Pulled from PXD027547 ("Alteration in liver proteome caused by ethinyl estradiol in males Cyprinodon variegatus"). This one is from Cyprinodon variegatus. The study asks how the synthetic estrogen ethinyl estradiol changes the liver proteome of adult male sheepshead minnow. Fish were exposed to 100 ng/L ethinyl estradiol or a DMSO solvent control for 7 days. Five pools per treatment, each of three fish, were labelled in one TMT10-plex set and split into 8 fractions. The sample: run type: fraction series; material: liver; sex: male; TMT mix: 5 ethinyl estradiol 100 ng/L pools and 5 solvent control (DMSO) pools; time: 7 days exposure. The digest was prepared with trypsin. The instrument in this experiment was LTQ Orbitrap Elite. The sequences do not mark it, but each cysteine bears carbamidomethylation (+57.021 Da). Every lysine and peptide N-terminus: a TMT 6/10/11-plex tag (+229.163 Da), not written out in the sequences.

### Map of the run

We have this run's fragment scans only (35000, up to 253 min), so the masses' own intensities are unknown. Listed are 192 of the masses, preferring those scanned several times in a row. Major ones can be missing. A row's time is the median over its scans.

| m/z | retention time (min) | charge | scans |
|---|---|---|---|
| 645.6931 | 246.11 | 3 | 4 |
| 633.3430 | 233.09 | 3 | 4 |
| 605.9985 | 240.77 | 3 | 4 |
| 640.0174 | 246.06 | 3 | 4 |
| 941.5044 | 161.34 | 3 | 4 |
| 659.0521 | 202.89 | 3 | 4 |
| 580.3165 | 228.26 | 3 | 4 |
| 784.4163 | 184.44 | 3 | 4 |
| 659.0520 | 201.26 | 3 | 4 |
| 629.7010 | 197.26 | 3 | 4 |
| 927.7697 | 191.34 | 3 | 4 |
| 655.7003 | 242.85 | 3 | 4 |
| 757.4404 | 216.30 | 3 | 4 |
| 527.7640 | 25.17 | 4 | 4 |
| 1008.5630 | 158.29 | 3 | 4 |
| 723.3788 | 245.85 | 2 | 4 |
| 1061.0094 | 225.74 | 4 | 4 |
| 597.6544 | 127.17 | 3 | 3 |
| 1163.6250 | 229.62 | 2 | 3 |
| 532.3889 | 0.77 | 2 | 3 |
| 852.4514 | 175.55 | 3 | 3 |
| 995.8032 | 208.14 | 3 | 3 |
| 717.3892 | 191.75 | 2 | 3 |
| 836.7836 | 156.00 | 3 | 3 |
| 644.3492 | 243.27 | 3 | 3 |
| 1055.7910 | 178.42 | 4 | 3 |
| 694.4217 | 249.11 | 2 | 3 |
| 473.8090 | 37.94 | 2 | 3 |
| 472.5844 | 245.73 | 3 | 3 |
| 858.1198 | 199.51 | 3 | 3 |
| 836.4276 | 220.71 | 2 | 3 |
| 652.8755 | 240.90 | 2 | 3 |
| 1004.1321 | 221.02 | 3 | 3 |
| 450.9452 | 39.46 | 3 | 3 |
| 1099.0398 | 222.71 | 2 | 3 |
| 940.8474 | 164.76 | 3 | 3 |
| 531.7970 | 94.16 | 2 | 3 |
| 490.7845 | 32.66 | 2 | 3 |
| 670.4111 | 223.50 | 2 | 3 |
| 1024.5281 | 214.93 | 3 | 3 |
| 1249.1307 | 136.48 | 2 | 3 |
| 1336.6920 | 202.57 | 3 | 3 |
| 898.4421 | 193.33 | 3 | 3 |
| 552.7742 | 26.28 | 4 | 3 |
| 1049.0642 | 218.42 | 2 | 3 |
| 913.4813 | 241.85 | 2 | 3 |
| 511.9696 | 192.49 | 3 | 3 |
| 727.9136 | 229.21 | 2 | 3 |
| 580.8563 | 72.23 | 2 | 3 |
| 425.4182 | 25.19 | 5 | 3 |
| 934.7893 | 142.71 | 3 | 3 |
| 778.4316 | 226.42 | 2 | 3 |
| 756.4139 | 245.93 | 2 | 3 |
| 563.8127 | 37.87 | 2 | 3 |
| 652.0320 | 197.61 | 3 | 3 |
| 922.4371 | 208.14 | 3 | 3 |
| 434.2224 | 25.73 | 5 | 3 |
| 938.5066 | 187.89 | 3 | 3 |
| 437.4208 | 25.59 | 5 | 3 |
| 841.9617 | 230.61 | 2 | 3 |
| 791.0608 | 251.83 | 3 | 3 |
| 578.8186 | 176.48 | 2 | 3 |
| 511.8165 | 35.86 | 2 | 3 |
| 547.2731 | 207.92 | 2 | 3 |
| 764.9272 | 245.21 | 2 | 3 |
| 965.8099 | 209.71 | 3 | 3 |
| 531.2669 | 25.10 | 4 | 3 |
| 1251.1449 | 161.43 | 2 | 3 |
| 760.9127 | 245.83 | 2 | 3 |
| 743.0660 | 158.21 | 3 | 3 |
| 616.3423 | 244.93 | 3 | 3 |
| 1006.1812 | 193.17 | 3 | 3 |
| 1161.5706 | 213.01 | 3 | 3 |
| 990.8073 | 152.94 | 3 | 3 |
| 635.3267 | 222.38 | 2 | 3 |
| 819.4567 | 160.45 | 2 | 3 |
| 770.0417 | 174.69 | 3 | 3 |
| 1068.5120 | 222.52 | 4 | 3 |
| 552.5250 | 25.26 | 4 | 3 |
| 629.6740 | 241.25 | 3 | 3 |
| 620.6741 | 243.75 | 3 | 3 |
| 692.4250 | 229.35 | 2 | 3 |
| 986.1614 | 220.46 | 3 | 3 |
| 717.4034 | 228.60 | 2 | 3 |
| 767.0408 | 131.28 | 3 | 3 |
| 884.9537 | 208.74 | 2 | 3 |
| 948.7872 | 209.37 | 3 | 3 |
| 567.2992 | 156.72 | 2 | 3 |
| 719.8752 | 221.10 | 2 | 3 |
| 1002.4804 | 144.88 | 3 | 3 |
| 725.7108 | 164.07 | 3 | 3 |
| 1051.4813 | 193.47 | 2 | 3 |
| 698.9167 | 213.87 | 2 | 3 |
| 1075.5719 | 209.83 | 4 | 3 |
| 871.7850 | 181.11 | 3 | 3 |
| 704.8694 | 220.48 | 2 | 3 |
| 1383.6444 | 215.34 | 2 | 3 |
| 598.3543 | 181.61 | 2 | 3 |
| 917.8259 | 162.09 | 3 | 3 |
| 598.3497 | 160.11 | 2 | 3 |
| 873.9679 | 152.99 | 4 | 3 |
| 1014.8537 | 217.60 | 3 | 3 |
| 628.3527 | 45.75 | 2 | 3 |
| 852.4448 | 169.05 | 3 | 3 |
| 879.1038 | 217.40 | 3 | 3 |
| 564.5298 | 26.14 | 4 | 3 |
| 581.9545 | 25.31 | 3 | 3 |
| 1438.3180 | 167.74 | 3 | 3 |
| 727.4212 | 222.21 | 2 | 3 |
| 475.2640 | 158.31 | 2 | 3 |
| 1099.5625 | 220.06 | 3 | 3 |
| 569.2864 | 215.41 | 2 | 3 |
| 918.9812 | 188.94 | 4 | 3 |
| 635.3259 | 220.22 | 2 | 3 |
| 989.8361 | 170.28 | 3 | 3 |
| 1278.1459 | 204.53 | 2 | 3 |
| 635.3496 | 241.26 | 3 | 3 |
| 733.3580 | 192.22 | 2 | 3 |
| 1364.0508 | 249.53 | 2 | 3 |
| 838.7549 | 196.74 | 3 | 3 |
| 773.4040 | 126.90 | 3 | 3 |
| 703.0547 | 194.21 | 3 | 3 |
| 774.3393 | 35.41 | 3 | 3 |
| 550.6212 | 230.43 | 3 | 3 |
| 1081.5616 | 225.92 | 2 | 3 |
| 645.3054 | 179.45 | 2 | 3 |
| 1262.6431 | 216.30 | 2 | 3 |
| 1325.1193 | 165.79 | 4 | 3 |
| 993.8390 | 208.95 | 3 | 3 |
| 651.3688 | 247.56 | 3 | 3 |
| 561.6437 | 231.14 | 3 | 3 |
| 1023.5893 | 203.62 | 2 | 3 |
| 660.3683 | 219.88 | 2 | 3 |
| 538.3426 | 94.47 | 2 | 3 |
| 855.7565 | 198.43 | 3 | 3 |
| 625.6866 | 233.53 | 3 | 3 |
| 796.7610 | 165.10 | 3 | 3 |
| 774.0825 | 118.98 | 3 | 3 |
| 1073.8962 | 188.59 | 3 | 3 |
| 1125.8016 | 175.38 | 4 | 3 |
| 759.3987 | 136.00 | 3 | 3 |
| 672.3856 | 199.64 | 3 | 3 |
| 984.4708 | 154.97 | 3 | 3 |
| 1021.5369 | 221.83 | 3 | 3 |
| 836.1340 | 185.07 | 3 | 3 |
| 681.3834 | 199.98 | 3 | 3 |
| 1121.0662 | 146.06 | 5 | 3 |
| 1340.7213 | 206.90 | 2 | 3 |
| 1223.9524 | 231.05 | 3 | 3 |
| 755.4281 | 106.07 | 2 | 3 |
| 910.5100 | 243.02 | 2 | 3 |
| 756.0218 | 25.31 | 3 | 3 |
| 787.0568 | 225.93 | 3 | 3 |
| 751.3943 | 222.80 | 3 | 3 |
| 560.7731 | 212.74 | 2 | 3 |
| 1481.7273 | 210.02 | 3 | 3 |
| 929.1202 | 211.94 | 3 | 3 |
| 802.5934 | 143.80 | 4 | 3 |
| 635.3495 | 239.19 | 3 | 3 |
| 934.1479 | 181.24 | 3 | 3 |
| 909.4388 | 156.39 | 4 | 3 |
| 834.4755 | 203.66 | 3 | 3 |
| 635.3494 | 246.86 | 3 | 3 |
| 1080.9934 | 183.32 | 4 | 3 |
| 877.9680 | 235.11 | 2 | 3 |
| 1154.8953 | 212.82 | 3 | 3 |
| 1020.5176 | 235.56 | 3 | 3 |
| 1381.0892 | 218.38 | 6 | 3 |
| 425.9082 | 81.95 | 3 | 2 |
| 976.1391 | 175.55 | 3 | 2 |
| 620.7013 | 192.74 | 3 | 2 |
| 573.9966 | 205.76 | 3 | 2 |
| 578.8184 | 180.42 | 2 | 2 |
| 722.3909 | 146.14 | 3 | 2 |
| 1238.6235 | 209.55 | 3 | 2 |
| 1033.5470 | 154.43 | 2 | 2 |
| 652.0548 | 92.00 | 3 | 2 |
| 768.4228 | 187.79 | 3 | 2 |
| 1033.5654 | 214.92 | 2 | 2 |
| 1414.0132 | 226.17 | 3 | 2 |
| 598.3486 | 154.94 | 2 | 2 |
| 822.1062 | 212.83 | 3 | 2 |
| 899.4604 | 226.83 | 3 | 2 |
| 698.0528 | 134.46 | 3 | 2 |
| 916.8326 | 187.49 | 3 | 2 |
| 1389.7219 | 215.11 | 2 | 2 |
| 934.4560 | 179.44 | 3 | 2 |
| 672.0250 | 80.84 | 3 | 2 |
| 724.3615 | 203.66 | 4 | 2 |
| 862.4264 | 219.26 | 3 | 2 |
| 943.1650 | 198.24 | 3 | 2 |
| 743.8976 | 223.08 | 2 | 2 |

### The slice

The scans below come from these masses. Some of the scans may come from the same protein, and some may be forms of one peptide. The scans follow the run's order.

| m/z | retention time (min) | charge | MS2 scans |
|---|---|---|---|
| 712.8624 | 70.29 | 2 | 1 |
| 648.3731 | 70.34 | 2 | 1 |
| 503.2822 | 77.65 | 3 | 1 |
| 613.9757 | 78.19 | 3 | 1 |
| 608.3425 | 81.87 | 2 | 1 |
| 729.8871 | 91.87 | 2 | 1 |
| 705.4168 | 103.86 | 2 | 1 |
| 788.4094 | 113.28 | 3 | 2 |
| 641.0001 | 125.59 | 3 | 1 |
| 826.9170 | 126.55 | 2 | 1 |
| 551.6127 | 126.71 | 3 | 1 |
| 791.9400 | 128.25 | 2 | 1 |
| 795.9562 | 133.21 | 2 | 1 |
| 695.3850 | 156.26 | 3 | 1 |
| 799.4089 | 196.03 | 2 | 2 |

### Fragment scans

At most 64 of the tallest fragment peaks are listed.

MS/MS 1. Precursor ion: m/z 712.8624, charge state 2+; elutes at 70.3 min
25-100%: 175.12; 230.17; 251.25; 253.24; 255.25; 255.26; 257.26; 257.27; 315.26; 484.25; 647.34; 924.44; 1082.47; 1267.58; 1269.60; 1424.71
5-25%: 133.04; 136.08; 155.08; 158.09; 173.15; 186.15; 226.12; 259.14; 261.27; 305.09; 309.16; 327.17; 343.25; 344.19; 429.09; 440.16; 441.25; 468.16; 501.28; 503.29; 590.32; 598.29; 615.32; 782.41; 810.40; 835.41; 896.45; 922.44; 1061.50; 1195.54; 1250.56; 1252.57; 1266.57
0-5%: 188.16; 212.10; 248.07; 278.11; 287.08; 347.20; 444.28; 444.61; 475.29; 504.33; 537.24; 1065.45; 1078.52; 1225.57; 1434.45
Ion assignments: 175.12 (y1 +R); 347.20 (y3 +AT); 501.28 (y5 +PG); 615.32 (y6 +N); 835.41 (y8 +GY); 922.44 (y9 +S); 1082.47 (y10 +C); 343.25 (b1 +I); 503.29 (b2 +C); 590.32 (b3 +S); 647.34 (b4 +G); 810.40 (b5 +Y); 924.44 (b6 +N); 1078.52 (b8 +PG); 158.09 (y1-NH3); 259.14 (y2-NH3); 484.25 (y5-NH3); 598.29 (y6-NH3); 1065.45 (y10-NH3); 1061.50 (b8-NH3); 315.26 (a1); 475.29 (a2); 782.41 (a5); 896.45 (a6); 1424.71 (p); 226.12 (internal-PGA); 287.08 (internal-CSG-H2O); 305.09 (internal-CSG); 327.17 (internal-PGAT); 468.16 (internal-CSGY); 133.04 (imm C(cam)); 136.08 (imm Y); 230.17 (intact tag)
Best candidate: ICSGYNPGATR [99%]
Source protein: ELMO/CED-12 domain containing 2 (A0A3Q2FFD6)

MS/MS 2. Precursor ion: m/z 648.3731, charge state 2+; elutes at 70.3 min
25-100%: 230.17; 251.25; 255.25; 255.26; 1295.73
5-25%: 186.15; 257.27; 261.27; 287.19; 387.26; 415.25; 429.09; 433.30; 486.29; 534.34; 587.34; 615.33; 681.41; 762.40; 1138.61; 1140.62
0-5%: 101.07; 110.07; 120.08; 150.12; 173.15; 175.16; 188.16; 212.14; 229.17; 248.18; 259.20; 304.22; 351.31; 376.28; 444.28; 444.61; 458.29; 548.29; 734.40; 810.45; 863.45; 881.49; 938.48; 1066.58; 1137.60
Ion assignments: 376.28 (y1 +K); 433.30 (y2 +G); 534.34 (y3 +T); 681.41 (y4 +F); 810.45 (y5 +E); 881.49 (y6 +A); 287.19 (b1 +G); 415.25 (b2 +Q); 486.29 (b3 +A); 615.33 (b4 +E); 762.40 (b5 +F); 863.45 (b6 +T); 259.20 (a1); 387.26 (a2); 458.29 (a3); 587.34 (a4); 734.40 (a5); 1295.73 (p); 101.07 (imm Q); 120.08 (imm F); 230.17 (intact tag)
Best candidate: GQAEFTGK [99%]
Source protein: Alkylglycerone-phosphate synthase (A0A3Q2DNR7)

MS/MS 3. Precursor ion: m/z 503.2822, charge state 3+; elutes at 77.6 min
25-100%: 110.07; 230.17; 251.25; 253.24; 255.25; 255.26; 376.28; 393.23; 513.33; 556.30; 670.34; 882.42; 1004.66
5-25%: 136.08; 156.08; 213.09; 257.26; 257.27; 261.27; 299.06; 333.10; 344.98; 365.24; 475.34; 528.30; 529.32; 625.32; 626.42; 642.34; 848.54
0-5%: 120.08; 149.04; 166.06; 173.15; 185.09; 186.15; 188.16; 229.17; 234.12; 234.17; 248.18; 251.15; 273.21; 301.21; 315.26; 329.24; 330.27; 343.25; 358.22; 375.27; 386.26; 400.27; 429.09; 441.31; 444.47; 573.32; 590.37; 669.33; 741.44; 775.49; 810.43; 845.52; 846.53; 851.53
Ion assignments: 376.28 (y1 +K); 513.33 (y2 +H); 626.42 (y3 +I); 741.44 (y4 +D); 393.23 (b1 +Y); 556.30 (b2 +Y); 670.34 (b3 +N); 882.42 (b5 +PD); 365.24 (a1); 528.30 (a2); 642.34 (a3); 185.09 (internal-PD-CO); 213.09 (internal-PD); 251.15 (internal-IH); 110.07 (imm H); 136.08 (imm Y); 230.17 (intact tag)
Best candidate: YYNPDIHK [99%]
Source protein: Spermidine synthase (A0A3Q2FZ42)

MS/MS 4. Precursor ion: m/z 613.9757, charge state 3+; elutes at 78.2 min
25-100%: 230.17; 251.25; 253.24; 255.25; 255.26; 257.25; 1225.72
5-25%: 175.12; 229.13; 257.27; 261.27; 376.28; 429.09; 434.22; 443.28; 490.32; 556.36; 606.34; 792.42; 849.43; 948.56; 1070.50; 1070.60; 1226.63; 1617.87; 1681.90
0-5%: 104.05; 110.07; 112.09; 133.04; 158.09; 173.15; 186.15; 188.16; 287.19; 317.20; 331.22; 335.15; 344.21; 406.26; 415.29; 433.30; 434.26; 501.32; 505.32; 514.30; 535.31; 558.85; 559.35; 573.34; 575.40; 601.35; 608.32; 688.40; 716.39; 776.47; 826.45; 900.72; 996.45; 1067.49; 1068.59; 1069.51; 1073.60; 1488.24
Ion assignments: 376.28 (y1 +K); 433.30 (y2 +G); 490.32 (y3 +G); 344.21 (b1 +N); 443.28 (b2 +V); 556.36 (b3 +L); 716.39 (b4 +C); 601.35 (y4-NH3); 415.29 (a2); 688.40 (a4); 133.04 (imm C(cam)); 230.17 (intact tag)
Best candidate: NVLCSSCN(deam)GQGGK [70%]; something else [30%]
Source protein: DnaJ homolog subfamily A member 2 (DNAJA2, A0A3Q2C745), if the peptide is right

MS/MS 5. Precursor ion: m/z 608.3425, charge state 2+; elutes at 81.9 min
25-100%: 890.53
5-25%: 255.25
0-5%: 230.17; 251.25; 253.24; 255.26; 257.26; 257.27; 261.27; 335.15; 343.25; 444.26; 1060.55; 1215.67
Ion assignments: nothing assigned
Best candidate: no confident match

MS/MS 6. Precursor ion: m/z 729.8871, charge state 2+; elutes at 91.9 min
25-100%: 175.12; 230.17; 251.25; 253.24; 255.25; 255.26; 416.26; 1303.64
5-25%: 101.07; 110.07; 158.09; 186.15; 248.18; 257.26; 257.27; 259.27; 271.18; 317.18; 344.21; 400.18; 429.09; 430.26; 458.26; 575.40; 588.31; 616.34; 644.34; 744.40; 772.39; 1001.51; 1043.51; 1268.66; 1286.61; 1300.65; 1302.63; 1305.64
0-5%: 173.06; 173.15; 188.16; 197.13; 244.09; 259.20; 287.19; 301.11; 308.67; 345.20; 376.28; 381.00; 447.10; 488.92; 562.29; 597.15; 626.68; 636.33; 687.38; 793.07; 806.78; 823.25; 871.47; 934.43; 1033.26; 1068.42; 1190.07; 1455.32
Ion assignments: 175.12 (y1 +R); 416.26 (y3 +QL); 588.31 (y5 +GD); 687.38 (y6 +V); 1001.51 (y8 +WQ); 287.19 (b1 +G); 344.21 (b2 +G); 458.26 (b3 +N); 644.34 (b4 +W); 772.39 (b5 +Q); 871.47 (b6 +V); 1043.51 (b8 +GD); 158.09 (y1-NH3); 271.18 (y2-NH3); 259.20 (a1); 430.26 (a3); 616.34 (a4); 744.40 (a5); 301.11 (internal-GDQ); 400.18 (internal-QVGD); 101.07 (imm Q); 230.17 (intact tag)
Best candidate: GGNWQVGDQLR [99%]
Source protein: Neurexophilin and PC-esterase domain family member 3 (NXPE3, A0A3Q2GR65)

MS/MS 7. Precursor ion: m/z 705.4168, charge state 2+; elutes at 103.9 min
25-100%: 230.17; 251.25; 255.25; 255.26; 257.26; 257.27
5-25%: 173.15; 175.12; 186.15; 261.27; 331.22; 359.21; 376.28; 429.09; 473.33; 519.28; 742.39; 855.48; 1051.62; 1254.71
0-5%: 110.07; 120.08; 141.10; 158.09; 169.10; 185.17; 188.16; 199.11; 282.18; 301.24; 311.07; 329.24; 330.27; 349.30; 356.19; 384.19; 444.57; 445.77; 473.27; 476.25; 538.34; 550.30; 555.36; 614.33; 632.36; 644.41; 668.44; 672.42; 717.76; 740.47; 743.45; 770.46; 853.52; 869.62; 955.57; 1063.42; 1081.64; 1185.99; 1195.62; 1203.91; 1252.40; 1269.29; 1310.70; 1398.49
Ion assignments: 175.12 (y1 +R); 555.36 (y5); 668.44 (y6 +L); 853.52 (y8 +GQ); 1051.62 (y10 +PT); 359.21 (b1 +E); 614.33 (b4 +PTG); 742.39 (b5 +Q); 855.48 (b6 +L); 158.09 (y1-NH3); 538.34 (y5-NH3); 331.22 (a1); 230.17 (intact tag)
Best candidate: EPTGQLPALVR [90%]
Source protein: Myogenesis-regulating glycosidase (A0A3Q2ED73)

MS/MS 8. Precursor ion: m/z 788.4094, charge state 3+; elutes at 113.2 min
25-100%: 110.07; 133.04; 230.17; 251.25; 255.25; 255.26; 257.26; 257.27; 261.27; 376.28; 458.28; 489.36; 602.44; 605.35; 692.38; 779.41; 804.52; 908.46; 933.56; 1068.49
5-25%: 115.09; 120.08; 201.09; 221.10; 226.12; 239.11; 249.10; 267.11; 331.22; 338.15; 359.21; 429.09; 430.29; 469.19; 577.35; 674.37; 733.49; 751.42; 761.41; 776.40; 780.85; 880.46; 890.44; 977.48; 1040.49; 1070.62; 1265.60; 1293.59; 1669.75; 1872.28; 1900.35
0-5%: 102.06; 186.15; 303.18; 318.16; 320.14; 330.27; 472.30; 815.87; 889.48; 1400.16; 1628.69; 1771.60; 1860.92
Ion assignments: 376.28 (y1 +K); 489.36 (y2 +L); 602.44 (y3 +L); 733.49 (y4 +M); 804.52 (y5 +A); 933.56 (y6 +E); 1070.62 (y7 +H); 359.21 (b1 +E); 458.28 (b2 +V); 605.35 (b3 +F); 692.38 (b4 +S); 779.41 (b5 +S); 908.46 (b6 +E); 1068.49 (b7 +C); 1293.59 (b9 +PQ); 815.87 (b12²⁺ +HEA); 674.37 (b4-H2O); 761.41 (b5-H2O); 890.44 (b6-H2O); 331.22 (a1); 430.29 (a2); 577.35 (a3); 751.42 (a5); 880.46 (a6); 1040.49 (a7); 1265.60 (a9); 201.09 (internal-EA); 226.12 (internal-PQ); 239.11 (internal-HE-CO); 249.10 (internal-HE-H2O); 267.11 (internal-HE); 320.14 (internal-HEA-H2O); 338.15 (internal-HEA); 469.19 (internal-HEAM); 102.06 (imm E); 110.07 (imm H); 120.08 (imm F); 133.04 (imm C(cam)); 230.17 (intact tag)
Best candidate: EVFSSECPQHEAMLLK [99%]
Source protein: ELMO/CED-12 domain containing 2 (A0A3Q2FFD6)

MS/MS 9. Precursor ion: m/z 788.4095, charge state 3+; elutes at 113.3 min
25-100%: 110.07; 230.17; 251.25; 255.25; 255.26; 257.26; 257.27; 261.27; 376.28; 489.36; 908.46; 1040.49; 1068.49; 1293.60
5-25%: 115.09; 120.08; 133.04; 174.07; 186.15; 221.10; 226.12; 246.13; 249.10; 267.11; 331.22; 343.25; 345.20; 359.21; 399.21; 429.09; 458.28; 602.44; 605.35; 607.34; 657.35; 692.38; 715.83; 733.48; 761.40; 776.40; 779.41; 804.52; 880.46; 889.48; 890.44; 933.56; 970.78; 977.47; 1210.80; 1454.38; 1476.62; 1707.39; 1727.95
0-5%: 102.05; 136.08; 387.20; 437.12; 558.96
The same precursor as scan 8 and at about the same time. Shared peaks include that scan's b7, b9, y1, y2, y3, y4, y5 and y6.
Ion assignments: 376.28 (y1 +K); 489.36 (y2 +L); 602.44 (y3 +L); 733.48 (y4 +M); 804.52 (y5 +A); 933.56 (y6 +E); 359.21 (b1 +E); 458.28 (b2 +V); 605.35 (b3 +F); 692.38 (b4 +S); 779.41 (b5 +S); 908.46 (b6 +E); 1068.49 (b7 +C); 1293.60 (b9 +PQ); 715.83 (b10²⁺ +H); 761.40 (b5-H2O); 890.44 (b6-H2O); 331.22 (a1); 880.46 (a6); 1040.49 (a7); 226.12 (internal-PQ); 249.10 (internal-HE-H2O); 267.11 (internal-HE); 102.05 (imm E); 110.07 (imm H); 120.08 (imm F); 133.04 (imm C(cam)); 230.17 (intact tag)
Best candidate: EVFSSECPQHEAMLLK [99%]
Source protein: ELMO/CED-12 domain containing 2 (A0A3Q2FFD6)

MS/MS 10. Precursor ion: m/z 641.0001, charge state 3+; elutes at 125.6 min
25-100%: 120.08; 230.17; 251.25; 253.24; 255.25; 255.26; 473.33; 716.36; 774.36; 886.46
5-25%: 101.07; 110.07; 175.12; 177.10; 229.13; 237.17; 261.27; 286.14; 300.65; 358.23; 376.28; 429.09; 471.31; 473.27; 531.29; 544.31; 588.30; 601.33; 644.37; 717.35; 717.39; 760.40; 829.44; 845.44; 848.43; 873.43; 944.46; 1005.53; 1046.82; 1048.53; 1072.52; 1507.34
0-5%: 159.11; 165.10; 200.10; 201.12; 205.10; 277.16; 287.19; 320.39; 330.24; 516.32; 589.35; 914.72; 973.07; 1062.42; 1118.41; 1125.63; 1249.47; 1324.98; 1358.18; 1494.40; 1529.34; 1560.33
Ion assignments: 376.28 (y1 +K); 473.33 (y2 +P); 237.17 (y2²⁺); 760.40 (y5 +GDD); 358.23 (b1 +Q); 544.31 (b2 +W); 601.33 (b3 +G); 716.36 (b4 +D); 829.44 (b5 +I); 886.46 (b6 +G); 330.24 (a1); 516.32 (a2); 177.10 (internal-GF-CO); 205.10 (internal-GF); 286.14 (internal-GDI); 101.07 (imm Q); 120.08 (imm F); 230.17 (intact tag)
Best candidate: QWGDIGFQGDDPK [99%]
Source protein: ELMO/CED-12 domain containing 2 (A0A3Q2FFD6)

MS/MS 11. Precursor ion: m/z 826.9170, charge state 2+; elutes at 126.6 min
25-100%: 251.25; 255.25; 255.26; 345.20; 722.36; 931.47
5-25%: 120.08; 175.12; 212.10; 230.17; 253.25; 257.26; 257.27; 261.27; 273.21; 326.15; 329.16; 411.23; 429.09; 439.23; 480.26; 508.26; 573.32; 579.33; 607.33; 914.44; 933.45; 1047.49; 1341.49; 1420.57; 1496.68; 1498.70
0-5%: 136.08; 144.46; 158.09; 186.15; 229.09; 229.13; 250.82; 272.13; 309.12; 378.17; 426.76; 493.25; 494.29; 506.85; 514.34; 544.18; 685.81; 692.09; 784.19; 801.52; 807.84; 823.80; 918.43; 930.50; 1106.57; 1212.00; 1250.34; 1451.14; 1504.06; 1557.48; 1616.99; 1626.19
Ion assignments: 175.12 (y1 +R); 493.25 (y4 +FGN); 931.47 (y8); 345.20 (b1 +D); 508.26 (b2 +Y); 607.33 (b3 +V); 722.36 (b4 +D); 933.45 (b6 +PN); 1047.49 (b7 +N); 158.09 (y1-NH3); 272.13 (y2-NH3); 329.16 (y3-NH3); 914.44 (y8-NH3); 480.26 (a2); 579.33 (a3); 212.10 (internal-PN); 229.09 (internal-NN); 326.15 (internal-PNN); 378.17 (internal-YVD); 439.23 (internal-PNNI); 120.08 (imm F); 136.08 (imm Y); 230.17 (intact tag)
Best candidate: DYVDPNNIFGNR [99%]
Source protein: Alkylglycerone-phosphate synthase (A0A3Q2DNR7)

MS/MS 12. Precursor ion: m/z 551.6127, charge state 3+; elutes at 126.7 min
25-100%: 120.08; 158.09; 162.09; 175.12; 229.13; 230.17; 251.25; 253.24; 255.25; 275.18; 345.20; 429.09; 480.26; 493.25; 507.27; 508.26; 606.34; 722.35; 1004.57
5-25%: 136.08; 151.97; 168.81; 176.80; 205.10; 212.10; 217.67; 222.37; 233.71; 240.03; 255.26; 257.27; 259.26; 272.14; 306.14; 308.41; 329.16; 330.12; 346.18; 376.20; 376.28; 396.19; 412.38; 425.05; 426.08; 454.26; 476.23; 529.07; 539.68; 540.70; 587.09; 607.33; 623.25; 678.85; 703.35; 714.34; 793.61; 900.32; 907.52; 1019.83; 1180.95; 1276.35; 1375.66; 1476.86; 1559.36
The same neutral mass as scan 11, at another charge and at about the same time. Shared peaks include scan 11's b1, b2, b3, b4, y1 and y4.
Ion assignments: 175.12 (y1 +R); 346.18 (y3 +GN); 493.25 (y4 +F); 606.34 (y5 +I); 345.20 (b1 +D); 508.26 (b2 +Y); 607.33 (b3 +V); 722.35 (b4 +D); 158.09 (y1-NH3); 272.14 (y2-NH3); 329.16 (y3-NH3); 476.23 (y4-NH3); 703.35 (y6-NH3); 480.26 (a2); 205.10 (internal-FG); 212.10 (internal-PN); 120.08 (imm F); 136.08 (imm Y); 230.17 (intact tag)
Best candidate: DYVDPNNIFGNR [99%]
Source protein: Alkylglycerone-phosphate synthase (A0A3Q2DNR7)

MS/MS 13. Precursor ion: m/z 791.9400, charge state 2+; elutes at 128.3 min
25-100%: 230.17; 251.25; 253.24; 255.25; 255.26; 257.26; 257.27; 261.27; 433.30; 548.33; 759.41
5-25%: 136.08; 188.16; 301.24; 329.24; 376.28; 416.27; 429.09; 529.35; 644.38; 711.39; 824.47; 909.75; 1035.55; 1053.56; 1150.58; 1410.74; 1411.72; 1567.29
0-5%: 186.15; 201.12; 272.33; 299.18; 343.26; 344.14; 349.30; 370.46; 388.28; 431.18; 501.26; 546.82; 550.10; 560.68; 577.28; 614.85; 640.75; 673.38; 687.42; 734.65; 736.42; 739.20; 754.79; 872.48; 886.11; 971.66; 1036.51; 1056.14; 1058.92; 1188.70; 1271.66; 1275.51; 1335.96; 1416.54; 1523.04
Ion assignments: 376.28 (y1 +K); 433.30 (y2 +G); 548.33 (y3 +N(deam)); 711.39 (y4 +Y); 824.47 (y5 +L); 329.24 (b1 +V); 416.27 (b2 +S); 529.35 (b3 +L); 644.38 (b4 +D); 759.41 (b5 +D); 1035.55 (b7 +LY); 1150.58 (b8 +N(deam)); 1036.51 (y7-H2O); 301.24 (a1); 388.28 (a2); 344.14 (internal-LDD); 431.18 (internal-SLDD); 136.08 (imm Y); 230.17 (intact tag)
Best candidate: VSLDDLYN(deam)GK [99%]
Source protein: DnaJ homolog subfamily A member 2 (DNAJA2, A0A3Q2C745)

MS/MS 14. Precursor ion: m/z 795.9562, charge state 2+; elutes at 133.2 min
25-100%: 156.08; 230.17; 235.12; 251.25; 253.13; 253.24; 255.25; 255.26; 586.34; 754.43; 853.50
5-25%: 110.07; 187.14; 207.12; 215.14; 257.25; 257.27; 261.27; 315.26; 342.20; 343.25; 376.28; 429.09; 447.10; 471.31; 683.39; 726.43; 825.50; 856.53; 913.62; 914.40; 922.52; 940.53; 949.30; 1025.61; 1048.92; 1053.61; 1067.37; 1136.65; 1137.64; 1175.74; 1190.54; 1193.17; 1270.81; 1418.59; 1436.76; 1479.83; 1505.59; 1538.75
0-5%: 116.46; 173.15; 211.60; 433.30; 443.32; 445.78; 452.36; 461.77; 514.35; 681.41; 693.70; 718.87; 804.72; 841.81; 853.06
Ion assignments: 156.08 (y1 +H); 253.13 (y2 +P); 343.25 (b1 +L); 471.31 (b2 +Q); 586.34 (b3 +D); 683.39 (b4 +P); 754.43 (b5 +A); 853.50 (b6 +V); 940.53 (b7 +S); 1053.61 (b8 +L); 235.12 (y2-H2O); 922.52 (b7-H2O); 1136.65 (b9-H2O); 1137.64 (b9-NH3); 315.26 (a1); 443.32 (a2); 726.43 (a5); 825.50 (a6); 1025.61 (a8); 187.14 (internal-LT-CO); 215.14 (internal-LT); 110.07 (imm H); 230.17 (intact tag)
Best candidate: LQDPAVSLTLAPH [99%]
Source protein: ELMO/CED-12 domain containing 2 (A0A3Q2FFD6)

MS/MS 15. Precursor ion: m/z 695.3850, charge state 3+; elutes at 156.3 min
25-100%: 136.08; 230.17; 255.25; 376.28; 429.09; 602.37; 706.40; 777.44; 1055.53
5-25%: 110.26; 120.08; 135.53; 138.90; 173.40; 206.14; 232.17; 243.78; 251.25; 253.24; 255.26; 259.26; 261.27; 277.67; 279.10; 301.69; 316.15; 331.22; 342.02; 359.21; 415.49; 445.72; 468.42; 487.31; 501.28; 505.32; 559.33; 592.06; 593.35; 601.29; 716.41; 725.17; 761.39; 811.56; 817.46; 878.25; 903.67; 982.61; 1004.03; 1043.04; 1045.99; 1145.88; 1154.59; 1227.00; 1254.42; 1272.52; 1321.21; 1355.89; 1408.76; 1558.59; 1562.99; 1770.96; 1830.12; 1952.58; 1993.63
Ion assignments: 376.28 (y1 +K); 505.32 (y2 +E); 602.37 (y3 +P); 301.69 (y3²⁺); 716.41 (y4 +N); 817.46 (y5 +T); 359.21 (b1 +E); 559.33 (b3 +IS); 706.40 (b4 +F); 777.44 (b5 +A); 1055.53 (b7 +YD); 1154.59 (b8 +V); 487.31 (y2-H2O); 331.22 (a1); 279.10 (internal-YD); 120.08 (imm F); 136.08 (imm Y); 230.17 (intact tag)
Best candidate: EISFAYDVLTNPEK [99%]
Source protein: DnaJ homolog subfamily A member 2 (DNAJA2, A0A3Q2C745)

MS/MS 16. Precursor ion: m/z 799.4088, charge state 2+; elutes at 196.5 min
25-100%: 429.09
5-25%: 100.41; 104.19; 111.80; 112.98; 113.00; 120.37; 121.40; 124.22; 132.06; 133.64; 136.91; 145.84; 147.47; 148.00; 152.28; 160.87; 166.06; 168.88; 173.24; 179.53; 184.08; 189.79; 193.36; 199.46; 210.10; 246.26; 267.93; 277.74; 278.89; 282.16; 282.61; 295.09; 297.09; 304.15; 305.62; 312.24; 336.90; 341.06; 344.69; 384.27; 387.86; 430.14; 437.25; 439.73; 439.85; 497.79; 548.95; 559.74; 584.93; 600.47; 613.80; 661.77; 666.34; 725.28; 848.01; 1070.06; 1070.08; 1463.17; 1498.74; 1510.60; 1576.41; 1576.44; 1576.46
Ion assignments: nothing assigned
Best candidate: not identified

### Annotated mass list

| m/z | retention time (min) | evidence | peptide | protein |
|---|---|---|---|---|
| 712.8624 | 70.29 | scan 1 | ICSGYNPGATR | ELMO/CED-12 domain containing 2 (A0A3Q2FFD6) |
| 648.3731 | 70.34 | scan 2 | GQAEFTGK | Alkylglycerone-phosphate synthase (A0A3Q2DNR7) |
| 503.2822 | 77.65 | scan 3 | YYNPDIHK | Spermidine synthase (A0A3Q2FZ42) |
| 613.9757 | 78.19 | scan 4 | NVLCSSCN(deam)GQGGK (uncertain) | DNAJA2, if the peptide is right |
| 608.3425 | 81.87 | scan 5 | unknown | - |
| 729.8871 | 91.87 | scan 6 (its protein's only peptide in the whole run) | GGNWQVGDQLR | NXPE3 (rests on one peptide) |
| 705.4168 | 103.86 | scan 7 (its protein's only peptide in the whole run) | EPTGQLPALVR | Myogenesis-regulating glycosidase (A0A3Q2ED73) (rests on one peptide) |
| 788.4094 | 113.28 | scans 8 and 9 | EVFSSECPQHEAMLLK | ELMO/CED-12 domain containing 2 (A0A3Q2FFD6) |
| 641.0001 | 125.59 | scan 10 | QWGDIGFQGDDPK | ELMO/CED-12 domain containing 2 (A0A3Q2FFD6) |
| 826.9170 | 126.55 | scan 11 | DYVDPNNIFGNR | Alkylglycerone-phosphate synthase (A0A3Q2DNR7) |
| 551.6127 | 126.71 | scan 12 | DYVDPNNIFGNR | Alkylglycerone-phosphate synthase (A0A3Q2DNR7) |
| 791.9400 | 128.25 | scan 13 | VSLDDLYN(deam)GK | DNAJA2 |
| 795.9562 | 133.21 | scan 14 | LQDPAVSLTLAPH | ELMO/CED-12 domain containing 2 (A0A3Q2FFD6) |
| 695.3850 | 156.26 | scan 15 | EISFAYDVLTNPEK | DNAJA2 |
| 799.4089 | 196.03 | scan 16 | unknown | - |

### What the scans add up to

- Scans 1, 8, 9, 10 and 14: 4 peptides of ELMO/CED-12 domain containing 2 (A0A3Q2FFD6). These scans cover residues 34-44, 119-134, 152-164 and 283-295 of its 295 residues.
- Scans 2, 11 and 12: 2 peptides of Alkylglycerone-phosphate synthase (A0A3Q2DNR7). These scans cover residues 85-92 and 620-631 of its 634 residues.
- Scans 13 and 15: 2 peptides of DnaJ homolog subfamily A member 2 (DNAJA2, A0A3Q2C745). These scans cover residues 49-62 and 124-133 of its 413 residues. Scan 4 may belong here too.